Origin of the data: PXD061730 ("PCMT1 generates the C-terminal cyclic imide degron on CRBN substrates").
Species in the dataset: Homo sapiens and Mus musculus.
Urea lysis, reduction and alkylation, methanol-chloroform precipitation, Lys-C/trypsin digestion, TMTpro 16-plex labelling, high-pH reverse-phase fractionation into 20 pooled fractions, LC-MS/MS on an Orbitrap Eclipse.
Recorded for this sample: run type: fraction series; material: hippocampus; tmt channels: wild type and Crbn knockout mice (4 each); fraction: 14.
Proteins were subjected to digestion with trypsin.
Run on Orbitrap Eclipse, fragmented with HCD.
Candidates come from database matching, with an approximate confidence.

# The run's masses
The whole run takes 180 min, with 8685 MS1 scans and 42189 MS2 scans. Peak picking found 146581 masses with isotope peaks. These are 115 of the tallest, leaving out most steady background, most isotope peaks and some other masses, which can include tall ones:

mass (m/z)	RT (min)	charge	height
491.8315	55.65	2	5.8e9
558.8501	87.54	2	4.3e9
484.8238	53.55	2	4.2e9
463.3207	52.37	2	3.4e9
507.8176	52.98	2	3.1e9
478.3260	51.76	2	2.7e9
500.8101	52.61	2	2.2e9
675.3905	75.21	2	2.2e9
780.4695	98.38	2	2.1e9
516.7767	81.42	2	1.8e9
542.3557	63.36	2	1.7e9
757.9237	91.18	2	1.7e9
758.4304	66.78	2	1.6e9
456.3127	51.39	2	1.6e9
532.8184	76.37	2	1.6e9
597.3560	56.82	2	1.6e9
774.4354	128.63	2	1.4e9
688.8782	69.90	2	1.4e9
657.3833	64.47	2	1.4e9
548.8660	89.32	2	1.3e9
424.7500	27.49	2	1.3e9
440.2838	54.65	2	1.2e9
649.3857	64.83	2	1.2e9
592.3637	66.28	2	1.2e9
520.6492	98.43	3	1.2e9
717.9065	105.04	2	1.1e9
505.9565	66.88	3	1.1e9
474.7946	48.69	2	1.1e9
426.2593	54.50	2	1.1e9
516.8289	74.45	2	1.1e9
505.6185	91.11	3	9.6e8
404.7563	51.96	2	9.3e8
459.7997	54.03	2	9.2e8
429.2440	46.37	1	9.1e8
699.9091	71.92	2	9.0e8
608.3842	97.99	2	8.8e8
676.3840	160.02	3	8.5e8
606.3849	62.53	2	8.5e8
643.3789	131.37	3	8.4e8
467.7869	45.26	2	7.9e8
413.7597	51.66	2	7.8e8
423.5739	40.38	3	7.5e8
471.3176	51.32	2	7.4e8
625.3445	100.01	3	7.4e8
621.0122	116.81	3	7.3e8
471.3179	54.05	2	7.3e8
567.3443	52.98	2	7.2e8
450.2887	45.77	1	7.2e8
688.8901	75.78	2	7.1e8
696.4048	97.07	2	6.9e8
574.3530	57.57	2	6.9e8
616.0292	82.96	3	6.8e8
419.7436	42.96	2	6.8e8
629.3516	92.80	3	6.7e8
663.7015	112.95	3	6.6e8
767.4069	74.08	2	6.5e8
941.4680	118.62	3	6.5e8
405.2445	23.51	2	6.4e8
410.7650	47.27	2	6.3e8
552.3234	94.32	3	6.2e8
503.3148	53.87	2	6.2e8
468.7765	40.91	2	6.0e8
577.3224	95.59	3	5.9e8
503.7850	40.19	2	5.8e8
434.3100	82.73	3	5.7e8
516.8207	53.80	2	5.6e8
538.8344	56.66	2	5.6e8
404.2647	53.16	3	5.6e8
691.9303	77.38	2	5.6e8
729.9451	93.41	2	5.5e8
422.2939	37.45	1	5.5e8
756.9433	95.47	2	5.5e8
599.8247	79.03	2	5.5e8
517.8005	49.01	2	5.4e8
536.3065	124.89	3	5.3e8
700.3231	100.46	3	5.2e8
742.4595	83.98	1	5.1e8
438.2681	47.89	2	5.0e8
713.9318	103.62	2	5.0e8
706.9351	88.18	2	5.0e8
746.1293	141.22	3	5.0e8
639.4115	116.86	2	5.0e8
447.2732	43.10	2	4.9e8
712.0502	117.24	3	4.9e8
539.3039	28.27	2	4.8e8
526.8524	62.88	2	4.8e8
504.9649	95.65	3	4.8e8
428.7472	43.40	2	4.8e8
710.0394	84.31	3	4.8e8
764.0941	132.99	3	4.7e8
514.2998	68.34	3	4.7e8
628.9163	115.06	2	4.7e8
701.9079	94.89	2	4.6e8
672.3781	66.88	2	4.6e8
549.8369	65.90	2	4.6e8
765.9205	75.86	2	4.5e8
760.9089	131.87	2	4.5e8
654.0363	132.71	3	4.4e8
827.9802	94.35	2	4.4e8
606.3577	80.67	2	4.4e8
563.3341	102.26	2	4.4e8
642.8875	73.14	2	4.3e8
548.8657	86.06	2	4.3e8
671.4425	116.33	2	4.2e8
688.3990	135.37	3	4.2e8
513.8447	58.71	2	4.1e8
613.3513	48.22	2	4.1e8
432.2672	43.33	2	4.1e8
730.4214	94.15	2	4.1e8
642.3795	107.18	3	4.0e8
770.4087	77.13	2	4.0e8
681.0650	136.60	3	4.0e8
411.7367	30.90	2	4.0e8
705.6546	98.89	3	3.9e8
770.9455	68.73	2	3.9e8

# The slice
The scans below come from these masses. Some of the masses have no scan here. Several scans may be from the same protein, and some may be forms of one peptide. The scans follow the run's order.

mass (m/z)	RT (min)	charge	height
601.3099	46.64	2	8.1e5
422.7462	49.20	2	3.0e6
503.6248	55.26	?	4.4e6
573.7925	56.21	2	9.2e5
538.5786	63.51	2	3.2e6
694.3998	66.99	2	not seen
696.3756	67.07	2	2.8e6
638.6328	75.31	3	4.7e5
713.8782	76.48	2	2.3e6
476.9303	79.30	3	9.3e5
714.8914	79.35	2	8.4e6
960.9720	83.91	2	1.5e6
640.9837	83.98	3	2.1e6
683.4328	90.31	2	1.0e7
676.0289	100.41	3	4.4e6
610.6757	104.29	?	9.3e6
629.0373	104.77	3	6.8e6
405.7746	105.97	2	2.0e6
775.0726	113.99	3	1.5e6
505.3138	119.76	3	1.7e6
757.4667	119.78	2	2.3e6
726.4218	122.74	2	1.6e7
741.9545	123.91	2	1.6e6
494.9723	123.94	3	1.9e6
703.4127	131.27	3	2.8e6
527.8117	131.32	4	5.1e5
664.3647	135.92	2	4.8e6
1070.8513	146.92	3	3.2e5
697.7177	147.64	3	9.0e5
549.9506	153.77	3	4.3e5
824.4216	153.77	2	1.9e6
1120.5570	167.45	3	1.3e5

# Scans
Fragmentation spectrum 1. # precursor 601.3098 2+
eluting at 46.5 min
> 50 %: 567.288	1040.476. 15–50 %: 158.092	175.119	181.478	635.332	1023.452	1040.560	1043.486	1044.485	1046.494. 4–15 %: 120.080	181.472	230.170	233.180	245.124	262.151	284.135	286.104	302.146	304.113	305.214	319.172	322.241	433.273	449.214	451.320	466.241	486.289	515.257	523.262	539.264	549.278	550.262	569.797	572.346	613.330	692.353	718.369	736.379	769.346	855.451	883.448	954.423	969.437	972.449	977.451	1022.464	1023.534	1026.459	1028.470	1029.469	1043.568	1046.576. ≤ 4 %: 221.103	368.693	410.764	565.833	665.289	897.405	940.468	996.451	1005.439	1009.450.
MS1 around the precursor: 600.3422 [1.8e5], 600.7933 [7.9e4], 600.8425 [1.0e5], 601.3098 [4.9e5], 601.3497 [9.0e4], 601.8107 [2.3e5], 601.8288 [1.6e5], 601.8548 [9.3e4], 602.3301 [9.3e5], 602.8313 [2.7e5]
Peak identities: 175.119 = y1; 262.151 = y2; 319.172 = y3; 466.241 = y4; 567.288 = y5; 769.346 = y7; 433.273 = b1; 635.332 = b3; 736.379 = b4; 883.448 = b5; 940.468 = b6; 158.092 = y1-NH3; 245.124 = y2-NH3; 302.146 = y3-NH3; 449.214 = y4-NH3; 549.278 = y5-H2O; 550.262 = y5-NH3; 665.289 = y6-NH3; 718.369 = b4-H2O; 855.451 = a5; 286.104 = int(SDT-H2O); 304.113 = int(SDT); 120.080 = imm F; 305.214 = tag ion
First choice: (tmtpro)-QSDTFGSR
Estimated probability: 99%

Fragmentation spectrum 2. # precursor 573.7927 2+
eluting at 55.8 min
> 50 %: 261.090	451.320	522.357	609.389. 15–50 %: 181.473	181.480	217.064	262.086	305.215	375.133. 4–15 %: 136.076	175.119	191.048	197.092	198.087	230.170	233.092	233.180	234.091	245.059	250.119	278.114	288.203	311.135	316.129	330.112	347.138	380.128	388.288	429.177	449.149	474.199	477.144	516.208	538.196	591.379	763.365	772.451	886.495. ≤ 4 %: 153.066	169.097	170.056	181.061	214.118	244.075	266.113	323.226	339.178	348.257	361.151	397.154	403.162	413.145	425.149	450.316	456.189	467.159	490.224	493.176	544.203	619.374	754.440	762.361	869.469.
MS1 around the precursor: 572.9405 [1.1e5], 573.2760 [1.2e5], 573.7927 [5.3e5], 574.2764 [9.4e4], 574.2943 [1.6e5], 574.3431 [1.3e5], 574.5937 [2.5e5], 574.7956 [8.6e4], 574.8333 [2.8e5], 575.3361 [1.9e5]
Peak identities: 451.320 = y1; 522.357 = y2; 609.389 = y3; 772.451 = y4; 886.495 = y5; 261.090 = b2; 375.133 = b3; 538.196 = b4; 591.379 = y3-H2O; 754.440 = y4-H2O; 869.469 = y5-NH3; 197.092 = b2-CH4SO; 311.135 = b3-CH4SO; 474.199 = b4-CH4SO; 347.138 = a3; 234.091 = int(M(ox)N-CO); 250.119 = int(NY-CO); 262.086 = int(M(ox)N); 278.114 = int(NY); 425.149 = int(M(ox)NY); 136.076 = imm Y; 305.215 = tag ion
First choice: (ac)-AM(ox)NYSAK(tmtpro)
Estimated probability: 99%

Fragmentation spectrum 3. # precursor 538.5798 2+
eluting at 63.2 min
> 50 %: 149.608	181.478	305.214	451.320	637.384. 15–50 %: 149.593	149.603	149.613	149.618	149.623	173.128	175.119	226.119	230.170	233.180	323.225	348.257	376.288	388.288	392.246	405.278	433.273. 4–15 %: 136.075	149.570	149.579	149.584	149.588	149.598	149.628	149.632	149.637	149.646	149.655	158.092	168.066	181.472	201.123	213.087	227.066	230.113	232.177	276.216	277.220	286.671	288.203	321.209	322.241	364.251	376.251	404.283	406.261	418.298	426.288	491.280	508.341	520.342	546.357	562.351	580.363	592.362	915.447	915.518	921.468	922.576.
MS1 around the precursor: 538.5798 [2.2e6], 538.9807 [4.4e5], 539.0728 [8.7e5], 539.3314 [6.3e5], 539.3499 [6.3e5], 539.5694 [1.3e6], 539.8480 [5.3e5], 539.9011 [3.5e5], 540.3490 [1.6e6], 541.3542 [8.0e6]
Peak identities: none made
First choice: no confident match

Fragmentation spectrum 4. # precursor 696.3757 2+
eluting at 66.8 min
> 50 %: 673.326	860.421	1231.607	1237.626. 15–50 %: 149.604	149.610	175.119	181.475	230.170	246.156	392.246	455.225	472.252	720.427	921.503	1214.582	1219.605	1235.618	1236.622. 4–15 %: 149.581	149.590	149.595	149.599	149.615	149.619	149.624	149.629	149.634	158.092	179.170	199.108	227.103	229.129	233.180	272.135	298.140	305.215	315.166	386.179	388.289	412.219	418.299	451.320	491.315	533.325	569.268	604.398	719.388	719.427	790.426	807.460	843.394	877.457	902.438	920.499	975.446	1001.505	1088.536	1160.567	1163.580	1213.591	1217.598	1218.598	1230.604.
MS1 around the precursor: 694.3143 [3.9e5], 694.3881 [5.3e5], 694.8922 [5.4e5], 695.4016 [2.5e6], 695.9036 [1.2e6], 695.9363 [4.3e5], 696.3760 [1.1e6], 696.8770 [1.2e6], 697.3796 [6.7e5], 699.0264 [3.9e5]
Peak identities: 175.119 = y1; 246.156 = y2; 472.252 = y4; 673.326 = y6; 392.246 = b1; 491.315 = b2; 604.398 = b3; 719.427 = b4; 920.499 = b6; 158.092 = y1-NH3; 229.129 = y2-NH3; 455.225 = y4-NH3; 569.268 = y5-NH3; 298.140 = int(PEA); 305.215 = tag ion
First choice: (tmtpro)-SVLDSNPEAR
Estimated probability: 99%

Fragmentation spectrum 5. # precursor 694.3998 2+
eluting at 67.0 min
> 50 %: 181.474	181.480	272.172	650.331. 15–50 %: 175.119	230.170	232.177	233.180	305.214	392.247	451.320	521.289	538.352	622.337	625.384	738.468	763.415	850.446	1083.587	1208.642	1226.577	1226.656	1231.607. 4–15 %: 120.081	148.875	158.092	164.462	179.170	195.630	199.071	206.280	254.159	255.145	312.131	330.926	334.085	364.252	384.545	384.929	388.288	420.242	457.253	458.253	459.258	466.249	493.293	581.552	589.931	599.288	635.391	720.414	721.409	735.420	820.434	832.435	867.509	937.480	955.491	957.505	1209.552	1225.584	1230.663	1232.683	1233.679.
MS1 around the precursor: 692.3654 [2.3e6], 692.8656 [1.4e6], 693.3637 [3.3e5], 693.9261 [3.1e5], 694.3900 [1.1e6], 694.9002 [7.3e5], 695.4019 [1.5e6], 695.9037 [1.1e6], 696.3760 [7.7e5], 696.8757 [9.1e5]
Peak identities: 451.320 = y1; 538.352 = y2; 625.384 = y3; 738.468 = y4; 867.509 = y5; 392.247 = b1; 521.289 = b2; 650.331 = b3; 763.415 = b4; 850.446 = b5; 937.480 = b6; 832.435 = b5-H2O; 364.252 = a1; 493.293 = a2; 622.337 = a3; 735.420 = a4; 305.214 = tag ion
First choice: (tmtpro)-SEELSSK(tmtpro)
Estimated probability: 99%

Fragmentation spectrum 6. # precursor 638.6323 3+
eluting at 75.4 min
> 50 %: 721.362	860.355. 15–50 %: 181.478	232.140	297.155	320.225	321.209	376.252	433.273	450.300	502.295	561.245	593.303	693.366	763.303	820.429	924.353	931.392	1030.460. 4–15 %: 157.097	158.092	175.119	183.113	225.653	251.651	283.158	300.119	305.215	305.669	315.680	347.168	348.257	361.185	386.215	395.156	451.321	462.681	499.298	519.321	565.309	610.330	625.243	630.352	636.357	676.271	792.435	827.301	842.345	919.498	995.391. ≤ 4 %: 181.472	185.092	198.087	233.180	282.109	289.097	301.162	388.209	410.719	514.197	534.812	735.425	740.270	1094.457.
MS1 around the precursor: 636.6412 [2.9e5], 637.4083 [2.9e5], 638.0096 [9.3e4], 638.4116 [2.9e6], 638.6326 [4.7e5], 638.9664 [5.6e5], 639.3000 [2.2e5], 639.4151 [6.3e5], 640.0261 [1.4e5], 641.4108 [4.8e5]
Peak identities: 175.119 = y1; 232.140 = y2; 347.168 = y3; 625.243 = y5; 740.270 = y6; 827.301 = y7; 924.353 = y8; 462.681 = y8^2; 995.391 = y9; 1094.457 = y10; 376.252 = b1; 433.273 = b2; 593.303 = b3; 721.362 = b4; 820.429 = b5; 919.498 = b6; 158.092 = y1-NH3; 561.245 = y5-CH4SO; 676.271 = y6-CH4SO; 763.303 = y7-CH4SO; 860.355 = y8-CH4SO; 931.392 = y9-CH4SO; 1030.460 = y10-CH4SO; 348.257 = a1; 565.309 = a3; 693.366 = a4; 792.435 = a5; 157.097 = int(PS-CO); 185.092 = int(PS); 282.109 = int(PSD-H2O); 289.097 = int(C(cam)Q); 300.119 = int(PSD); 305.215 = tag ion
First choice: (tmtpro)-AGC(cam)QVVAPSDMM(ox)DGR
Estimated probability: 50%
Competing matches: (tmtpro)-AGC(cam)QVVAPSDM(ox)MDGR (confidence 45%)
The peaks do not settle the modification site.

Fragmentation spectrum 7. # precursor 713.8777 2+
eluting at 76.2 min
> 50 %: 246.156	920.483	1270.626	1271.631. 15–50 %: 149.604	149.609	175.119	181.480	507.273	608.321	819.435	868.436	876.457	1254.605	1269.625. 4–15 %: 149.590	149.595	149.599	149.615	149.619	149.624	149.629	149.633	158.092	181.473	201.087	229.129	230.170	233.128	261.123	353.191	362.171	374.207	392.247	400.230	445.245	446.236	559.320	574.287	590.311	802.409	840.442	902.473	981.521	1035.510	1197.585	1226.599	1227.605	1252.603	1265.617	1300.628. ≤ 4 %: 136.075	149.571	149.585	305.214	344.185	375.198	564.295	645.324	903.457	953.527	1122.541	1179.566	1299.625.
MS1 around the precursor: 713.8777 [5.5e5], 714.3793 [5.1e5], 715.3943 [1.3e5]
Peak identities: 175.119 = y1; 246.156 = y2; 375.198 = y3; 446.236 = y4; 559.320 = y5; 819.435 = y7; 920.483 = y8; 1035.510 = y9; 392.247 = b1; 507.273 = b2; 608.321 = b3; 868.436 = b5; 981.521 = b6; 158.092 = y1-NH3; 229.129 = y2-NH3; 802.409 = y7-NH3; 902.473 = y8-H2O; 903.457 = y8-NH3; 590.311 = b3-H2O; 840.442 = a5; 953.527 = a6; 201.087 = int(AE); 233.128 = int(PY-CO); 261.123 = int(PY); 362.171 = int(TPY); 374.207 = int(PYL); 445.245 = int(PYLA); 574.287 = int(PYLAE); 645.324 = int(PYLAEA); 136.075 = imm Y; 305.214 = tag ion
First choice: (tmtpro)-SDTPYLAEAR
Estimated probability: 99%

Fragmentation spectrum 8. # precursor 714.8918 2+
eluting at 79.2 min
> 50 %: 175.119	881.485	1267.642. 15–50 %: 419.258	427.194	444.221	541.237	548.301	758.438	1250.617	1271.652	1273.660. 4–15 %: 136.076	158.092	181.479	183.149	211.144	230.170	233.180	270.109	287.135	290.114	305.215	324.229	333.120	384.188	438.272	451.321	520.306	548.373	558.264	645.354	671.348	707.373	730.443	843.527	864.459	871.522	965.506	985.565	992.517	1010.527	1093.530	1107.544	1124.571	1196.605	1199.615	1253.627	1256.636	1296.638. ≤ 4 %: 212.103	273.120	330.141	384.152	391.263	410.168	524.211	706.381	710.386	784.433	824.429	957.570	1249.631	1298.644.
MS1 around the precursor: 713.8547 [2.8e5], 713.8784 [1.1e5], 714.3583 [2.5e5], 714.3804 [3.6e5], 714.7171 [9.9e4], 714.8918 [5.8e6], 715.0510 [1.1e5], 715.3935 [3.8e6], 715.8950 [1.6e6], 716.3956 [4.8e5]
Peak identities: 175.119 = y1; 444.221 = y4; 558.264 = y5; 671.348 = y6; 784.433 = y7; 881.485 = y8; 1010.527 = y9; 419.258 = b1; 548.301 = b2; 645.354 = b3; 758.438 = b4; 871.522 = b5; 985.565 = b6; 158.092 = y1-NH3; 273.120 = y2-NH3; 330.141 = y3-NH3; 427.194 = y4-NH3; 541.237 = y5-NH3; 864.459 = y8-NH3; 992.517 = y9-H2O; 391.263 = a1; 520.306 = a2; 730.443 = a4; 843.527 = a5; 957.570 = a6; 706.381 = precursor-NH3^2; 183.149 = int(PL-CO); 211.144 = int(PL); 212.103 = int(NP); 270.109 = int(PGD); 324.229 = int(PLL); 384.152 = int(NPGD); 438.272 = int(PLLN); 305.215 = tag ion
First choice: (tmtpro)-NEPLLNPGDR
Estimated probability: 99%

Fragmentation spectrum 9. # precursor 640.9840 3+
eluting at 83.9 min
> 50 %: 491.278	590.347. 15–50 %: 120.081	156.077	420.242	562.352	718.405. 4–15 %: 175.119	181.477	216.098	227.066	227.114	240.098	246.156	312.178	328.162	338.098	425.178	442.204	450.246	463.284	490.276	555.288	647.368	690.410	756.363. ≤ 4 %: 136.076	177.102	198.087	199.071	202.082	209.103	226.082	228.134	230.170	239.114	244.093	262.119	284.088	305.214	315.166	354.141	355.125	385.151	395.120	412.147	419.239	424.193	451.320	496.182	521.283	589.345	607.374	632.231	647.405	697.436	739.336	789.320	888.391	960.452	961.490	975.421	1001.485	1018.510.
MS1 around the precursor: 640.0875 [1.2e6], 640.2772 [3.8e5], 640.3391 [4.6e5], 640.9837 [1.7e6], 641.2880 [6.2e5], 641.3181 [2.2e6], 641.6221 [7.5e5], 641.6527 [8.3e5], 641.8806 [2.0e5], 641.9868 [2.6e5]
Peak identities: 156.077 = y1; 227.114 = y2; 328.162 = y3; 442.204 = y4; 555.288 = y5; 756.363 = y7; 960.452 = y9; 420.242 = b1; 491.278 = b2; 590.347 = b3; 718.405 = b4; 961.490 = b6; 1018.510 = b7; 209.103 = y2-H2O; 424.193 = y4-H2O; 425.178 = y4-NH3; 739.336 = y7-NH3; 1001.485 = b7-NH3; 463.284 = a2; 562.352 = a3; 690.410 = a4; 198.087 = int(NT-H2O); 202.082 = int(NS); 216.098 = int(NT); 228.134 = int(VQ); 244.093 = int(QD); 262.119 = int(FN); 315.166 = int(NSL); 120.081 = imm F; 305.214 = tag ion
First choice: (tmtpro)-DAVQQDGFNSLNTAH
Estimated probability: 99%

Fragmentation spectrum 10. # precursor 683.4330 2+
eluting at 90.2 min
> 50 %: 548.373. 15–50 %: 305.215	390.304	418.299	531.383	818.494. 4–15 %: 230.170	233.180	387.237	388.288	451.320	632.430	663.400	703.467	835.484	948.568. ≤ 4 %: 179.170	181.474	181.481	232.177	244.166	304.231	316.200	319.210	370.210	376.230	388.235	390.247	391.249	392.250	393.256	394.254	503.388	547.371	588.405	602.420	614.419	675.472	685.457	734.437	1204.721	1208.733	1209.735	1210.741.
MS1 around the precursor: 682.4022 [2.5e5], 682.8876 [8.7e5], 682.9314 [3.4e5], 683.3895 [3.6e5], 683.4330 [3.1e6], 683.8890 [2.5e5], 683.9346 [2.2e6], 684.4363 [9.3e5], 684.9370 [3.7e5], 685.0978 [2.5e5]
Peak identities: 451.320 = y1; 548.373 = y2; 663.400 = y3; 734.437 = y4; 835.484 = y5; 948.568 = y6; 418.299 = b1; 531.383 = b2; 632.430 = b3; 703.467 = b4; 818.494 = b5; 614.419 = b3-H2O; 685.457 = b4-H2O; 390.304 = a1; 503.388 = a2; 675.472 = a4; 305.215 = tag ion
First choice: (tmtpro)-IITADPK(tmtpro)
Estimated probability: 80%
Competing matches: (tmtpro)-LLTADPK(tmtpro) (confidence 20%)
Mass alone cannot separate the I and L versions.

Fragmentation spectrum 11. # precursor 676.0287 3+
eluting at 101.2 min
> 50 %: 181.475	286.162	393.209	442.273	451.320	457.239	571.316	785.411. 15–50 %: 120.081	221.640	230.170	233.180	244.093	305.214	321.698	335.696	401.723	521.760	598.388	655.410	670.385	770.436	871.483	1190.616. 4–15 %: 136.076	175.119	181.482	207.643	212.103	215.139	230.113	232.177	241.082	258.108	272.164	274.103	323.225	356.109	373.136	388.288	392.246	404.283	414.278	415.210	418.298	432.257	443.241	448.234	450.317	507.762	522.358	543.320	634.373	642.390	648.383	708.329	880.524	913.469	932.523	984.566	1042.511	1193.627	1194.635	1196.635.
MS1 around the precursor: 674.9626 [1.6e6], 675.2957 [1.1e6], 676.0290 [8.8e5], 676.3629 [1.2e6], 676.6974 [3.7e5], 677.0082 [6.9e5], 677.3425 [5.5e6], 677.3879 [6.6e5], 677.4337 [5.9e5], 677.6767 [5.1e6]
Peak identities: 451.320 = y1; 598.388 = y2; 655.410 = y3; 770.436 = y4; 871.483 = y5; 984.566 = y6; 442.273 = b1; 221.640 = b1^2; 571.316 = b2; 286.162 = b2^2; 670.385 = b3; 335.696 = b3^2; 785.411 = b4; 393.209 = b4^2; 913.469 = b5; 457.239 = b5^2; 1042.511 = b6; 521.760 = b6^2; 448.234 = b5-H2O^2; 414.278 = a1; 543.320 = a2; 642.390 = a3; 215.139 = int(LT); 230.113 = int(QE-CO); 244.093 = int(DQ); 258.108 = int(QE); 274.103 = int(TDG); 373.136 = int(DQE); 120.081 = imm F; 305.214 = tag ion
First choice: (tmtpro)-HEVDQELTDGFK(tmtpro)
Estimated probability: 99%

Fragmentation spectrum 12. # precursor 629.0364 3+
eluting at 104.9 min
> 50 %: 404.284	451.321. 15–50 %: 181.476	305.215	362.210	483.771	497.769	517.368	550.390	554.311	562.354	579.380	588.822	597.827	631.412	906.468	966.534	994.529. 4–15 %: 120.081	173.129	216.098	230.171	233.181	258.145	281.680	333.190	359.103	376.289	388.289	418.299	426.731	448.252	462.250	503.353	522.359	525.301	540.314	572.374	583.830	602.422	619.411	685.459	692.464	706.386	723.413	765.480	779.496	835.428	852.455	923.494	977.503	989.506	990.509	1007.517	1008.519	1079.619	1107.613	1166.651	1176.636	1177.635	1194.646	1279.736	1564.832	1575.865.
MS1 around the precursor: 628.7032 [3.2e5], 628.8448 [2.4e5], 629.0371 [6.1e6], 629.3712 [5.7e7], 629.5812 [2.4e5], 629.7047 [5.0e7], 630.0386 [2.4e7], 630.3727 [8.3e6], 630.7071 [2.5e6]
Peak identities: none made
First choice: no reliable match
Several fragments fit a peptide of similar m/z: (tmtpro)-RFDEAALSIQK(tmtpro) (3+, m/z 629.37): 451.321 = y1; 579.380 = y2; 692.464 = y3; 723.413 = b3; 779.496 = y4; 852.455 = b4; 923.494 = b5; 994.529 = b6; 1107.613 = b7; 1194.646 = b8

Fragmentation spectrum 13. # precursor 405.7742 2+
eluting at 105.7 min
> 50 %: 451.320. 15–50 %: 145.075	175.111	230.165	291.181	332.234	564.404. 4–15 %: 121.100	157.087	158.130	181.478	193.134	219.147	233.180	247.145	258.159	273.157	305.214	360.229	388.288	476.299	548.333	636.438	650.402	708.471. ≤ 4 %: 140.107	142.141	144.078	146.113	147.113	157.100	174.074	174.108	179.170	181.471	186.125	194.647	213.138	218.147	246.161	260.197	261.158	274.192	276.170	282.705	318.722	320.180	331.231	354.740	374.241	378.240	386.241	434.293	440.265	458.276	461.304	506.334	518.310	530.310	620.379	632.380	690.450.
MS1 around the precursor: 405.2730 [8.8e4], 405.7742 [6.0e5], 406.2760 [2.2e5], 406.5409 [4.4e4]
Peak identities: none made
First choice: none found

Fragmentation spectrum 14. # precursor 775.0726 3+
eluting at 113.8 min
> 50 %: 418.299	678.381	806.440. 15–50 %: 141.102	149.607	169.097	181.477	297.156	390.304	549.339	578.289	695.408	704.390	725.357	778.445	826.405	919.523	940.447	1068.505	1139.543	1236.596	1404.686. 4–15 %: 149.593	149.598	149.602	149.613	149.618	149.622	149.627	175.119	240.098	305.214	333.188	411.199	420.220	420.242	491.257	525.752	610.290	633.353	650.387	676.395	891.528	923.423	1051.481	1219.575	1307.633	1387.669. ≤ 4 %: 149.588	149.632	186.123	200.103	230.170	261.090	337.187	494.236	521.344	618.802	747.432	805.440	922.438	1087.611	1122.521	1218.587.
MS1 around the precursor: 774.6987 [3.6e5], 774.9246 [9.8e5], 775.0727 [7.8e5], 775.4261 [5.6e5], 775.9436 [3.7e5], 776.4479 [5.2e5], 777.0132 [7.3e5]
Peak identities: 175.119 = y1; 333.188 = y3; 420.220 = y4; 491.257 = y5; 578.289 = y6; 725.357 = y7; 826.405 = y8; 940.447 = y9; 1068.505 = y10; 1139.543 = y11; 1236.596 = y12; 618.802 = y12^2; 1307.633 = y13; 1404.686 = y14; 418.299 = b1; 549.339 = b2; 678.381 = b3; 806.440 = b4; 919.523 = b5; 1087.611 = b7; 922.438 = y9-H2O; 923.423 = y9-NH3; 1051.481 = y10-NH3; 525.752 = y10-H2O^2; 1122.521 = y11-NH3; 1218.587 = y12-H2O; 1219.575 = y12-NH3; 610.290 = y12-NH3^2; 1387.669 = y14-NH3; 390.304 = a1; 521.344 = a2; 650.387 = a3; 778.445 = a4; 891.528 = a5; 141.102 = int(PA-CO); 169.097 = int(PA); 200.103 = int(AQ); 261.090 = int(ME); 297.156 = int(PAQ); 337.187 = int(PAPA); 411.199 = int(PAQN); 305.214 = tag ion
First choice: (tmtpro)-IMEQIPAPAQNTFSASSAR
Estimated probability: 99%

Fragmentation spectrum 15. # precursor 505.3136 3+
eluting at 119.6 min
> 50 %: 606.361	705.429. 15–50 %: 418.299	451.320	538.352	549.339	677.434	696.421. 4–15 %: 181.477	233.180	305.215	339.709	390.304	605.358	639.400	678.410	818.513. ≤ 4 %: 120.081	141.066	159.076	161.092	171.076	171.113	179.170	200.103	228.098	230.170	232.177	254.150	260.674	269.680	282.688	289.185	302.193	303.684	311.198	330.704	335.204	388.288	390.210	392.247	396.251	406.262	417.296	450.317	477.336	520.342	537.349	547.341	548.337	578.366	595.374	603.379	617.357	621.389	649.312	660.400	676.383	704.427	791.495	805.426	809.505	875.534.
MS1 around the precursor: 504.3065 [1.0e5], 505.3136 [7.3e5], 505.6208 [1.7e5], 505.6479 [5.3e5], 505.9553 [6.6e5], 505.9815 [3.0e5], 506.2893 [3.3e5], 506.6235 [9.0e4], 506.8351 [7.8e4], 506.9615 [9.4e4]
Peak identities: 451.320 = y1; 538.352 = y2; 269.680 = y2^2; 639.400 = y3; 696.421 = y4; 809.505 = y5; 418.299 = b1; 549.339 = b2; 606.361 = b3; 705.429 = b4; 818.513 = b5; 875.534 = b6; 520.342 = y2-H2O; 260.674 = y2-H2O^2; 621.389 = y3-H2O; 311.198 = y3-H2O^2; 678.410 = y4-H2O; 339.709 = y4-H2O^2; 791.495 = y5-H2O; 396.251 = y5-H2O^2; 390.304 = a1; 578.366 = a3; 677.434 = a4; 141.066 = int(GT-H2O); 159.076 = int(GT); 171.113 = int(LG); 305.215 = tag ion
First choice: (tmtpro)-LMGVLGTSK(tmtpro)
Estimated probability: 99%

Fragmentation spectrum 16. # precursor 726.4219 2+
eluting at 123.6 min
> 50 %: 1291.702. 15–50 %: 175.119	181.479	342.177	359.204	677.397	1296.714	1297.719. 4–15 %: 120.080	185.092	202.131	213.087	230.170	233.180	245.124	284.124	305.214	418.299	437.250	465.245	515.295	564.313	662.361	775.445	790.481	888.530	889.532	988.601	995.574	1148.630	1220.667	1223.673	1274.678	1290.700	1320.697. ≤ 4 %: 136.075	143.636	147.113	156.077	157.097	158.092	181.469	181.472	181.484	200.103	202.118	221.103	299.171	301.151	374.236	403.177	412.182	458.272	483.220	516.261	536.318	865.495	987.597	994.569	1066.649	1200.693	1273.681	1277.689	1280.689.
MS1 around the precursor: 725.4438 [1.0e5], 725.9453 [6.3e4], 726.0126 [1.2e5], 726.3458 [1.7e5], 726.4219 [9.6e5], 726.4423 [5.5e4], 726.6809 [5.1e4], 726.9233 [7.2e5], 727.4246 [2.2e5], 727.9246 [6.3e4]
Peak identities: 175.119 = y1; 359.204 = y3; 458.272 = y4; 515.295 = y5; 662.361 = y6; 775.445 = y7; 888.530 = y8; 987.597 = y9; 465.245 = b1; 564.313 = b2; 677.397 = b3; 790.481 = b4; 994.569 = b6; 158.092 = y1-NH3; 245.124 = y2-NH3; 342.177 = y3-NH3; 437.250 = a1; 536.318 = a2; 120.080 = imm F; 305.214 = tag ion
First choice: (tmtpro)-C(cam)VLIFGVPSR
Estimated probability: 99%

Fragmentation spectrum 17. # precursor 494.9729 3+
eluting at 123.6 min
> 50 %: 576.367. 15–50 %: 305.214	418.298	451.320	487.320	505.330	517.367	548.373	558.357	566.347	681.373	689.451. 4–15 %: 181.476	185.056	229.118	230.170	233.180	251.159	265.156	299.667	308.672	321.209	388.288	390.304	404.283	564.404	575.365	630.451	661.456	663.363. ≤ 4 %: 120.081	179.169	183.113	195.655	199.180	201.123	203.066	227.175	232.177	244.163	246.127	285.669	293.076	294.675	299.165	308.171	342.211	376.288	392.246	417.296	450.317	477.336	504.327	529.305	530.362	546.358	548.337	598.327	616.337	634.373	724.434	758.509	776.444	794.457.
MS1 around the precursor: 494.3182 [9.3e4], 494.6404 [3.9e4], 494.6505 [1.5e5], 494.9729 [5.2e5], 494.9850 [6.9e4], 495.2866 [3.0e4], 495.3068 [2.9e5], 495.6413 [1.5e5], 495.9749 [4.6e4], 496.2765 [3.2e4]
Peak identities: 451.320 = y1; 566.347 = y2; 681.373 = y3; 794.457 = y4; 418.298 = b1; 505.330 = b2; 576.367 = b3; 689.451 = b4; 548.337 = y2-H2O; 663.363 = y3-H2O; 776.444 = y4-H2O; 487.320 = b2-H2O; 558.357 = b3-H2O; 390.304 = a1; 477.336 = a2; 548.373 = a3; 661.456 = a4; 199.180 = int(LL-CO); 201.123 = int(LD-CO); 227.175 = int(LL); 229.118 = int(LD); 305.214 = tag ion
First choice: (tmtpro)-ISALLDDK(tmtpro)
Estimated probability: 99%

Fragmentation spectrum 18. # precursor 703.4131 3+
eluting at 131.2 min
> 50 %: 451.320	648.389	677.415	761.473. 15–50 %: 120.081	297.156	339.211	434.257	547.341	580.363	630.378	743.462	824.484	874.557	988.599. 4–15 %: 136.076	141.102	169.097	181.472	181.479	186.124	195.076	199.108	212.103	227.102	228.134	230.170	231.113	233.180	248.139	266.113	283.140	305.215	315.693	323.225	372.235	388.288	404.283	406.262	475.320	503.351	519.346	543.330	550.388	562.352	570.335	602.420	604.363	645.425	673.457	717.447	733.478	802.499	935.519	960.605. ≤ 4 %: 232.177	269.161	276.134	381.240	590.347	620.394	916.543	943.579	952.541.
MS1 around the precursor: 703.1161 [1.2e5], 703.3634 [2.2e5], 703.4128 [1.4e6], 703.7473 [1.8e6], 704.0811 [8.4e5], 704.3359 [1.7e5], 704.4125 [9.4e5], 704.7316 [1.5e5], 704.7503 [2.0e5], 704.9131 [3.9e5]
Peak identities: 451.320 = y1; 580.363 = y2; 677.415 = y3; 339.211 = y3^2; 824.484 = y4; 952.541 = y5; 434.257 = b1; 547.341 = b2; 648.389 = b3; 761.473 = b4; 874.557 = b5; 988.599 = b6; 562.352 = y2-H2O; 935.519 = y5-NH3; 630.378 = b3-H2O; 743.462 = b4-H2O; 406.262 = a1; 519.346 = a2; 620.394 = a3; 733.478 = a4; 960.605 = a6; 141.102 = int(PA-CO); 169.097 = int(PA); 199.108 = int(PE-CO); 212.103 = int(NP); 227.102 = int(PE); 228.134 = int(IN); 248.139 = int(QF-CO); 276.134 = int(QF); 283.140 = int(NPA); 297.156 = int(PAQ); 120.081 = imm F; 305.215 = tag ion
First choice: (tmtpro)-EITIINPAQFPEK(tmtpro)
Estimated probability: 99%

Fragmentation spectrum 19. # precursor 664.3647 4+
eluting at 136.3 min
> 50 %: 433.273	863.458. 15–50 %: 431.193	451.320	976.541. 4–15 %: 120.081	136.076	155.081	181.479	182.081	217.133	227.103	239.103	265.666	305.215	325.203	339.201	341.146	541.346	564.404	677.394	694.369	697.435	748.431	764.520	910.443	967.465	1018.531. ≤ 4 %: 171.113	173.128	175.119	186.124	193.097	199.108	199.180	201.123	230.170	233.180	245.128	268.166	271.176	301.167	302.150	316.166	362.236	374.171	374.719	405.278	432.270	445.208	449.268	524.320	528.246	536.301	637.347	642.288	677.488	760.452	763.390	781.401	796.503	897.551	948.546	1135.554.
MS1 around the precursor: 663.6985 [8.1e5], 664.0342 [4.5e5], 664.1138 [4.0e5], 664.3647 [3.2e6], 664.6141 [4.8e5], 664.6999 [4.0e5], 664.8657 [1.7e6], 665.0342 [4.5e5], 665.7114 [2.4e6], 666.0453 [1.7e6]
Peak identities: 451.320 = y1; 564.404 = y2; 677.488 = y3; 764.520 = y4; 362.236 = b1; 449.268 = b2; 536.301 = b3; 637.347 = b4; 694.369 = b5; 781.401 = b6; 910.443 = b7; 967.465 = b8; 1135.554 = b10; 763.390 = b6-H2O; 120.081 = imm F; 305.215 = tag ion
First choice: (tmtpro)-GSSTGSEGPAPGFPENLSLLK(tmtpro) via the M+1 peak
Estimated probability: 99%

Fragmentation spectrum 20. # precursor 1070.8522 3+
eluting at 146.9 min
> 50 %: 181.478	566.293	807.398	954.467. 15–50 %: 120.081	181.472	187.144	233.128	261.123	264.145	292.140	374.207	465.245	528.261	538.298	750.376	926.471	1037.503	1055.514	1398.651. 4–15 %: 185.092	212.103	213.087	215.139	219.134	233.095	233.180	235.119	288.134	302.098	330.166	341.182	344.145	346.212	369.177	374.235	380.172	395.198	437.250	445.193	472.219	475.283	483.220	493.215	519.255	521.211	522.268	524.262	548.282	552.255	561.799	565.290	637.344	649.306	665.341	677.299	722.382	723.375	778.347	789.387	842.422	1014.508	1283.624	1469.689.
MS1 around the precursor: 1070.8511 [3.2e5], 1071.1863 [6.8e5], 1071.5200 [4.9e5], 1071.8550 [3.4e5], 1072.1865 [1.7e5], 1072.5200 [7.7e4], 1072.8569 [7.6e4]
Peak identities: none made
First choice: no peptide assigned

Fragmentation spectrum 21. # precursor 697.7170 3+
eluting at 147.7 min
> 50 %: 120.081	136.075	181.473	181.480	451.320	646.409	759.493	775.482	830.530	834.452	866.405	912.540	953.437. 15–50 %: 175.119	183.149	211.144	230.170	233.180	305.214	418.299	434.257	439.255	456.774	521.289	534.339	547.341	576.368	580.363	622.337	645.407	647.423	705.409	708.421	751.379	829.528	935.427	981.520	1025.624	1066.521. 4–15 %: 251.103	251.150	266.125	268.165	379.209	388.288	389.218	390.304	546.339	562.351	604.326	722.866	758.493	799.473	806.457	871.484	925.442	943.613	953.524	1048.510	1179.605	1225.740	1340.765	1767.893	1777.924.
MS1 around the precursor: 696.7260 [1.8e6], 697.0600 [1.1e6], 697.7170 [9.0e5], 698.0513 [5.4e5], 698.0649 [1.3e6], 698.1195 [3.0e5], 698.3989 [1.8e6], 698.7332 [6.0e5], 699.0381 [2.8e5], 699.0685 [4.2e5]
Peak identities: 175.119 = y1; 534.339 = y4; 647.423 = y5; 775.482 = y6; 912.540 = y7; 456.774 = y7^2; 1025.624 = y8; 1225.740 = y10; 1340.765 = y11; 521.289 = b2; 622.337 = b3; 751.379 = b4; 866.405 = b5; 953.437 = b6; 1066.521 = b7; 1179.605 = b8; 722.866 = b10^2; 604.326 = b3-H2O; 935.427 = b6-H2O; 1048.510 = b7-H2O; 925.442 = a6; 379.209 = int(LHQ); 389.218 = int(QLF); 120.081 = imm F; 305.214 = tag ion
First choice: (tmtpro)-SETEDSILHQLFIVR
Estimated probability: 99%
Likely interfering peptide: (tmtpro)-ELVLALYDYQEK(tmtpro) (3+, m/z 698.07): 451.320 = y1; 547.341 = b2; 580.363 = y2; 646.409 = b3; 708.421 = y3; 759.493 = b4; 830.530 = b5; 871.484 = y4; 943.613 = b6

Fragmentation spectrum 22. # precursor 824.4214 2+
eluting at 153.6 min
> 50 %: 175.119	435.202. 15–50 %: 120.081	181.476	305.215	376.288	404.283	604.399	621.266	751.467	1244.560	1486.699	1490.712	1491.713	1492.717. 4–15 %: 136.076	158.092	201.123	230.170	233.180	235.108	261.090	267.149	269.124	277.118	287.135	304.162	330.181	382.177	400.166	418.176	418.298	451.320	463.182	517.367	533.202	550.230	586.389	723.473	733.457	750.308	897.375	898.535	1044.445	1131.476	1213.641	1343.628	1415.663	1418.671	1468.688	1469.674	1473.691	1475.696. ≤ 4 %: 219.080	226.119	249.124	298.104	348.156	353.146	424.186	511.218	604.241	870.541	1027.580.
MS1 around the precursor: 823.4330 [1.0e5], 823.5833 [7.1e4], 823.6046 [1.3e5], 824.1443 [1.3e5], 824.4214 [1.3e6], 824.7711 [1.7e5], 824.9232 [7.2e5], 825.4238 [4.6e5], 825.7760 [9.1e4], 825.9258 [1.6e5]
Peak identities: 175.119 = y1; 304.162 = y2; 435.202 = y3; 550.230 = y4; 621.266 = y5; 750.308 = y6; 897.375 = y7; 1044.445 = y8; 1131.476 = y9; 1244.560 = y10; 404.283 = b1; 517.367 = b2; 604.399 = b3; 751.467 = b4; 898.535 = b5; 1027.580 = b6; 1213.641 = b8; 158.092 = y1-NH3; 287.135 = y2-NH3; 418.176 = y3-NH3; 533.202 = y4-NH3; 604.241 = y5-NH3; 586.389 = b3-H2O; 733.457 = b4-H2O; 376.288 = a1; 723.473 = a4; 870.541 = a5; 201.123 = int(LS); 235.108 = int(SF); 249.124 = int(FE-CO); 261.090 = int(ME); 277.118 = int(FE); 348.156 = int(FEA); 382.177 = int(SFF); 424.186 = int(FFE); 463.182 = int(FEAD); 511.218 = int(SFFE); 120.081 = imm F; 305.215 = tag ion
First choice: (tmtpro)-VLSFFEADMER
Estimated probability: 99%

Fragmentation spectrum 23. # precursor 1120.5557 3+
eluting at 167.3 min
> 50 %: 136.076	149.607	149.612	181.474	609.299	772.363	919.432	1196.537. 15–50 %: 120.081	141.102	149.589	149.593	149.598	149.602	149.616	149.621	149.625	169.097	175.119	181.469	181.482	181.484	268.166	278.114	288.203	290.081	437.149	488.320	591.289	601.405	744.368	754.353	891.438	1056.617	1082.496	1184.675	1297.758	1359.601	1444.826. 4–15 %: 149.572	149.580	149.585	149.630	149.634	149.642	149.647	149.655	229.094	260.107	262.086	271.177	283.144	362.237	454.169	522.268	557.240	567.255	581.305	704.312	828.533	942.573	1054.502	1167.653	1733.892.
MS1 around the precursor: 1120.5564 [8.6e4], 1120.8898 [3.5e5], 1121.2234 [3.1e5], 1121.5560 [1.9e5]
Peak identities: 175.119 = y1; 288.203 = y2; 488.320 = y4; 601.405 = y5; 828.533 = y7; 942.573 = y8; 1056.617 = y9; 1184.675 = y10; 1297.758 = y11; 1444.826 = y12; 1733.892 = y14; 362.237 = b1; 522.268 = b2; 609.299 = b3; 772.363 = b4; 919.432 = b5; 1082.496 = b6; 1196.537 = b7; 1359.601 = b8; 271.177 = y2-NH3; 1167.653 = y10-NH3; 591.289 = b3-H2O; 754.353 = b4-H2O; 581.305 = a3; 744.368 = a4; 891.438 = a5; 1054.502 = a6; 141.102 = int(PA-CO); 169.097 = int(PA); 229.094 = int(NN); 260.107 = int(VC(cam)); 262.086 = int(C(cam)E-CO); 268.166 = int(PAV); 278.114 = int(YN); 290.081 = int(C(cam)E); 437.149 = int(C(cam)EF); 557.240 = int(PAVC(cam)E); 704.312 = int(PAVC(cam)EF); 120.081 = imm F; 136.076 = imm Y
First choice: (tmtpro)-GC(cam)SYFYNYPAVC(cam)EFLQNNNLLSIIR
Estimated probability: 99%

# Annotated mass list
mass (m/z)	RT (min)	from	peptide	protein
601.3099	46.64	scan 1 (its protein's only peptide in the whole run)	(tmtpro)-QSDTFGSR	Prrc2b (rests on one peptide)
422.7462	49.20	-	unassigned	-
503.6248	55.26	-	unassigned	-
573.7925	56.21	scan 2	(ac)-AM(ox)NYSAK(tmtpro)	Tmem30a
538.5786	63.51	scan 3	unassigned	-
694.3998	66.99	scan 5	(tmtpro)-SEELSSK(tmtpro)	Ppfia4
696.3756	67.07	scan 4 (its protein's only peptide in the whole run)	(tmtpro)-SVLDSNPEAR	Meak7 (rests on one peptide)
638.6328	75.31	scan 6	(tmtpro)-AGC(cam)QVVAPSDMM(ox)DGR (site uncertain)	Alad
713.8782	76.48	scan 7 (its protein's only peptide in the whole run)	(tmtpro)-SDTPYLAEAR	Phactr1 (rests on one peptide)
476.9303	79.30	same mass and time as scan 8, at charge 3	(tmtpro)-NEPLLNPGDR	Dip2a
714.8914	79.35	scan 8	(tmtpro)-NEPLLNPGDR	Dip2a
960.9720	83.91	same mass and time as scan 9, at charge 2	(tmtpro)-DAVQQDGFNSLNTAH	Ppp3cb
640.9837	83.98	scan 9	(tmtpro)-DAVQQDGFNSLNTAH	Ppp3cb
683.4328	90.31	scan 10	(tmtpro)-IITADPK(tmtpro) (I or L uncertain)	Kifbp (or a close relative)
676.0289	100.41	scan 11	(tmtpro)-HEVDQELTDGFK(tmtpro)	Tor1aip1 (or a close relative)
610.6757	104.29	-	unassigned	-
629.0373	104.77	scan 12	unassigned	-
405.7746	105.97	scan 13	unassigned	-
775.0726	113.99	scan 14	(tmtpro)-IMEQIPAPAQNTFSASSAR	Ppp1r12b
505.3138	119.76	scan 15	(tmtpro)-LMGVLGTSK(tmtpro)	Phka1
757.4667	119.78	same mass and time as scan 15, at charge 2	(tmtpro)-LMGVLGTSK(tmtpro)	Phka1
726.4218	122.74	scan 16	(tmtpro)-C(cam)VLIFGVPSR	Alad
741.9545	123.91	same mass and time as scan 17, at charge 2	(tmtpro)-ISALLDDK(tmtpro)	Ppp1r12b
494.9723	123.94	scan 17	(tmtpro)-ISALLDDK(tmtpro)	Ppp1r12b
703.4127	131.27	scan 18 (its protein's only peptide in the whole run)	(tmtpro)-EITIINPAQFPEK(tmtpro)	Guf1 (rests on one peptide)
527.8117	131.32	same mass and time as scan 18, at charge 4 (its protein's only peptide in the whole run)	(tmtpro)-EITIINPAQFPEK(tmtpro)	Guf1 (rests on one peptide)
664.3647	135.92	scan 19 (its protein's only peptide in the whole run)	(tmtpro)-GSSTGSEGPAPGFPENLSLLK(tmtpro) via the M+1 peak	Ado (rests on one peptide)
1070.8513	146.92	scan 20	unassigned	-
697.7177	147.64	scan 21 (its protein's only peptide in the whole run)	(tmtpro)-SETEDSILHQLFIVR	Appl1 (rests on one peptide)
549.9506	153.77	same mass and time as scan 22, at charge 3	(tmtpro)-VLSFFEADMER	Kifbp
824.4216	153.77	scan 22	(tmtpro)-VLSFFEADMER	Kifbp
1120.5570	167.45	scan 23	(tmtpro)-GC(cam)SYFYNYPAVC(cam)EFLQNNNLLSIIR	Ppp3cb

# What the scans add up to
- Scans 6 and 16: 2 peptides of Delta-aminolevulinic acid dehydratase (Alad, P10518). These scans cover residues 75-84 and 160-174 of its 330 residues.
- Scans 9 and 23: 2 peptides of Serine/threonine-protein phosphatase 2B catalytic subunit beta isoform (Ppp3cb, P48453). These scans cover residues 264-288 and 498-512 of its 525 residues.
- Scans 10 and 22: 2 peptides of KIF-binding protein (Kifbp, Q6ZPU9). These scans cover residues 428-438 and 553-559 of its 617 residues. 1 of the peptides could also come from a close relative.
- Scans 14 and 17: 2 peptides of Protein phosphatase 1 regulatory subunit 12B (Ppp1r12b, Q8BG95). These scans cover residues 399-417 and 476-483 of its 976 residues.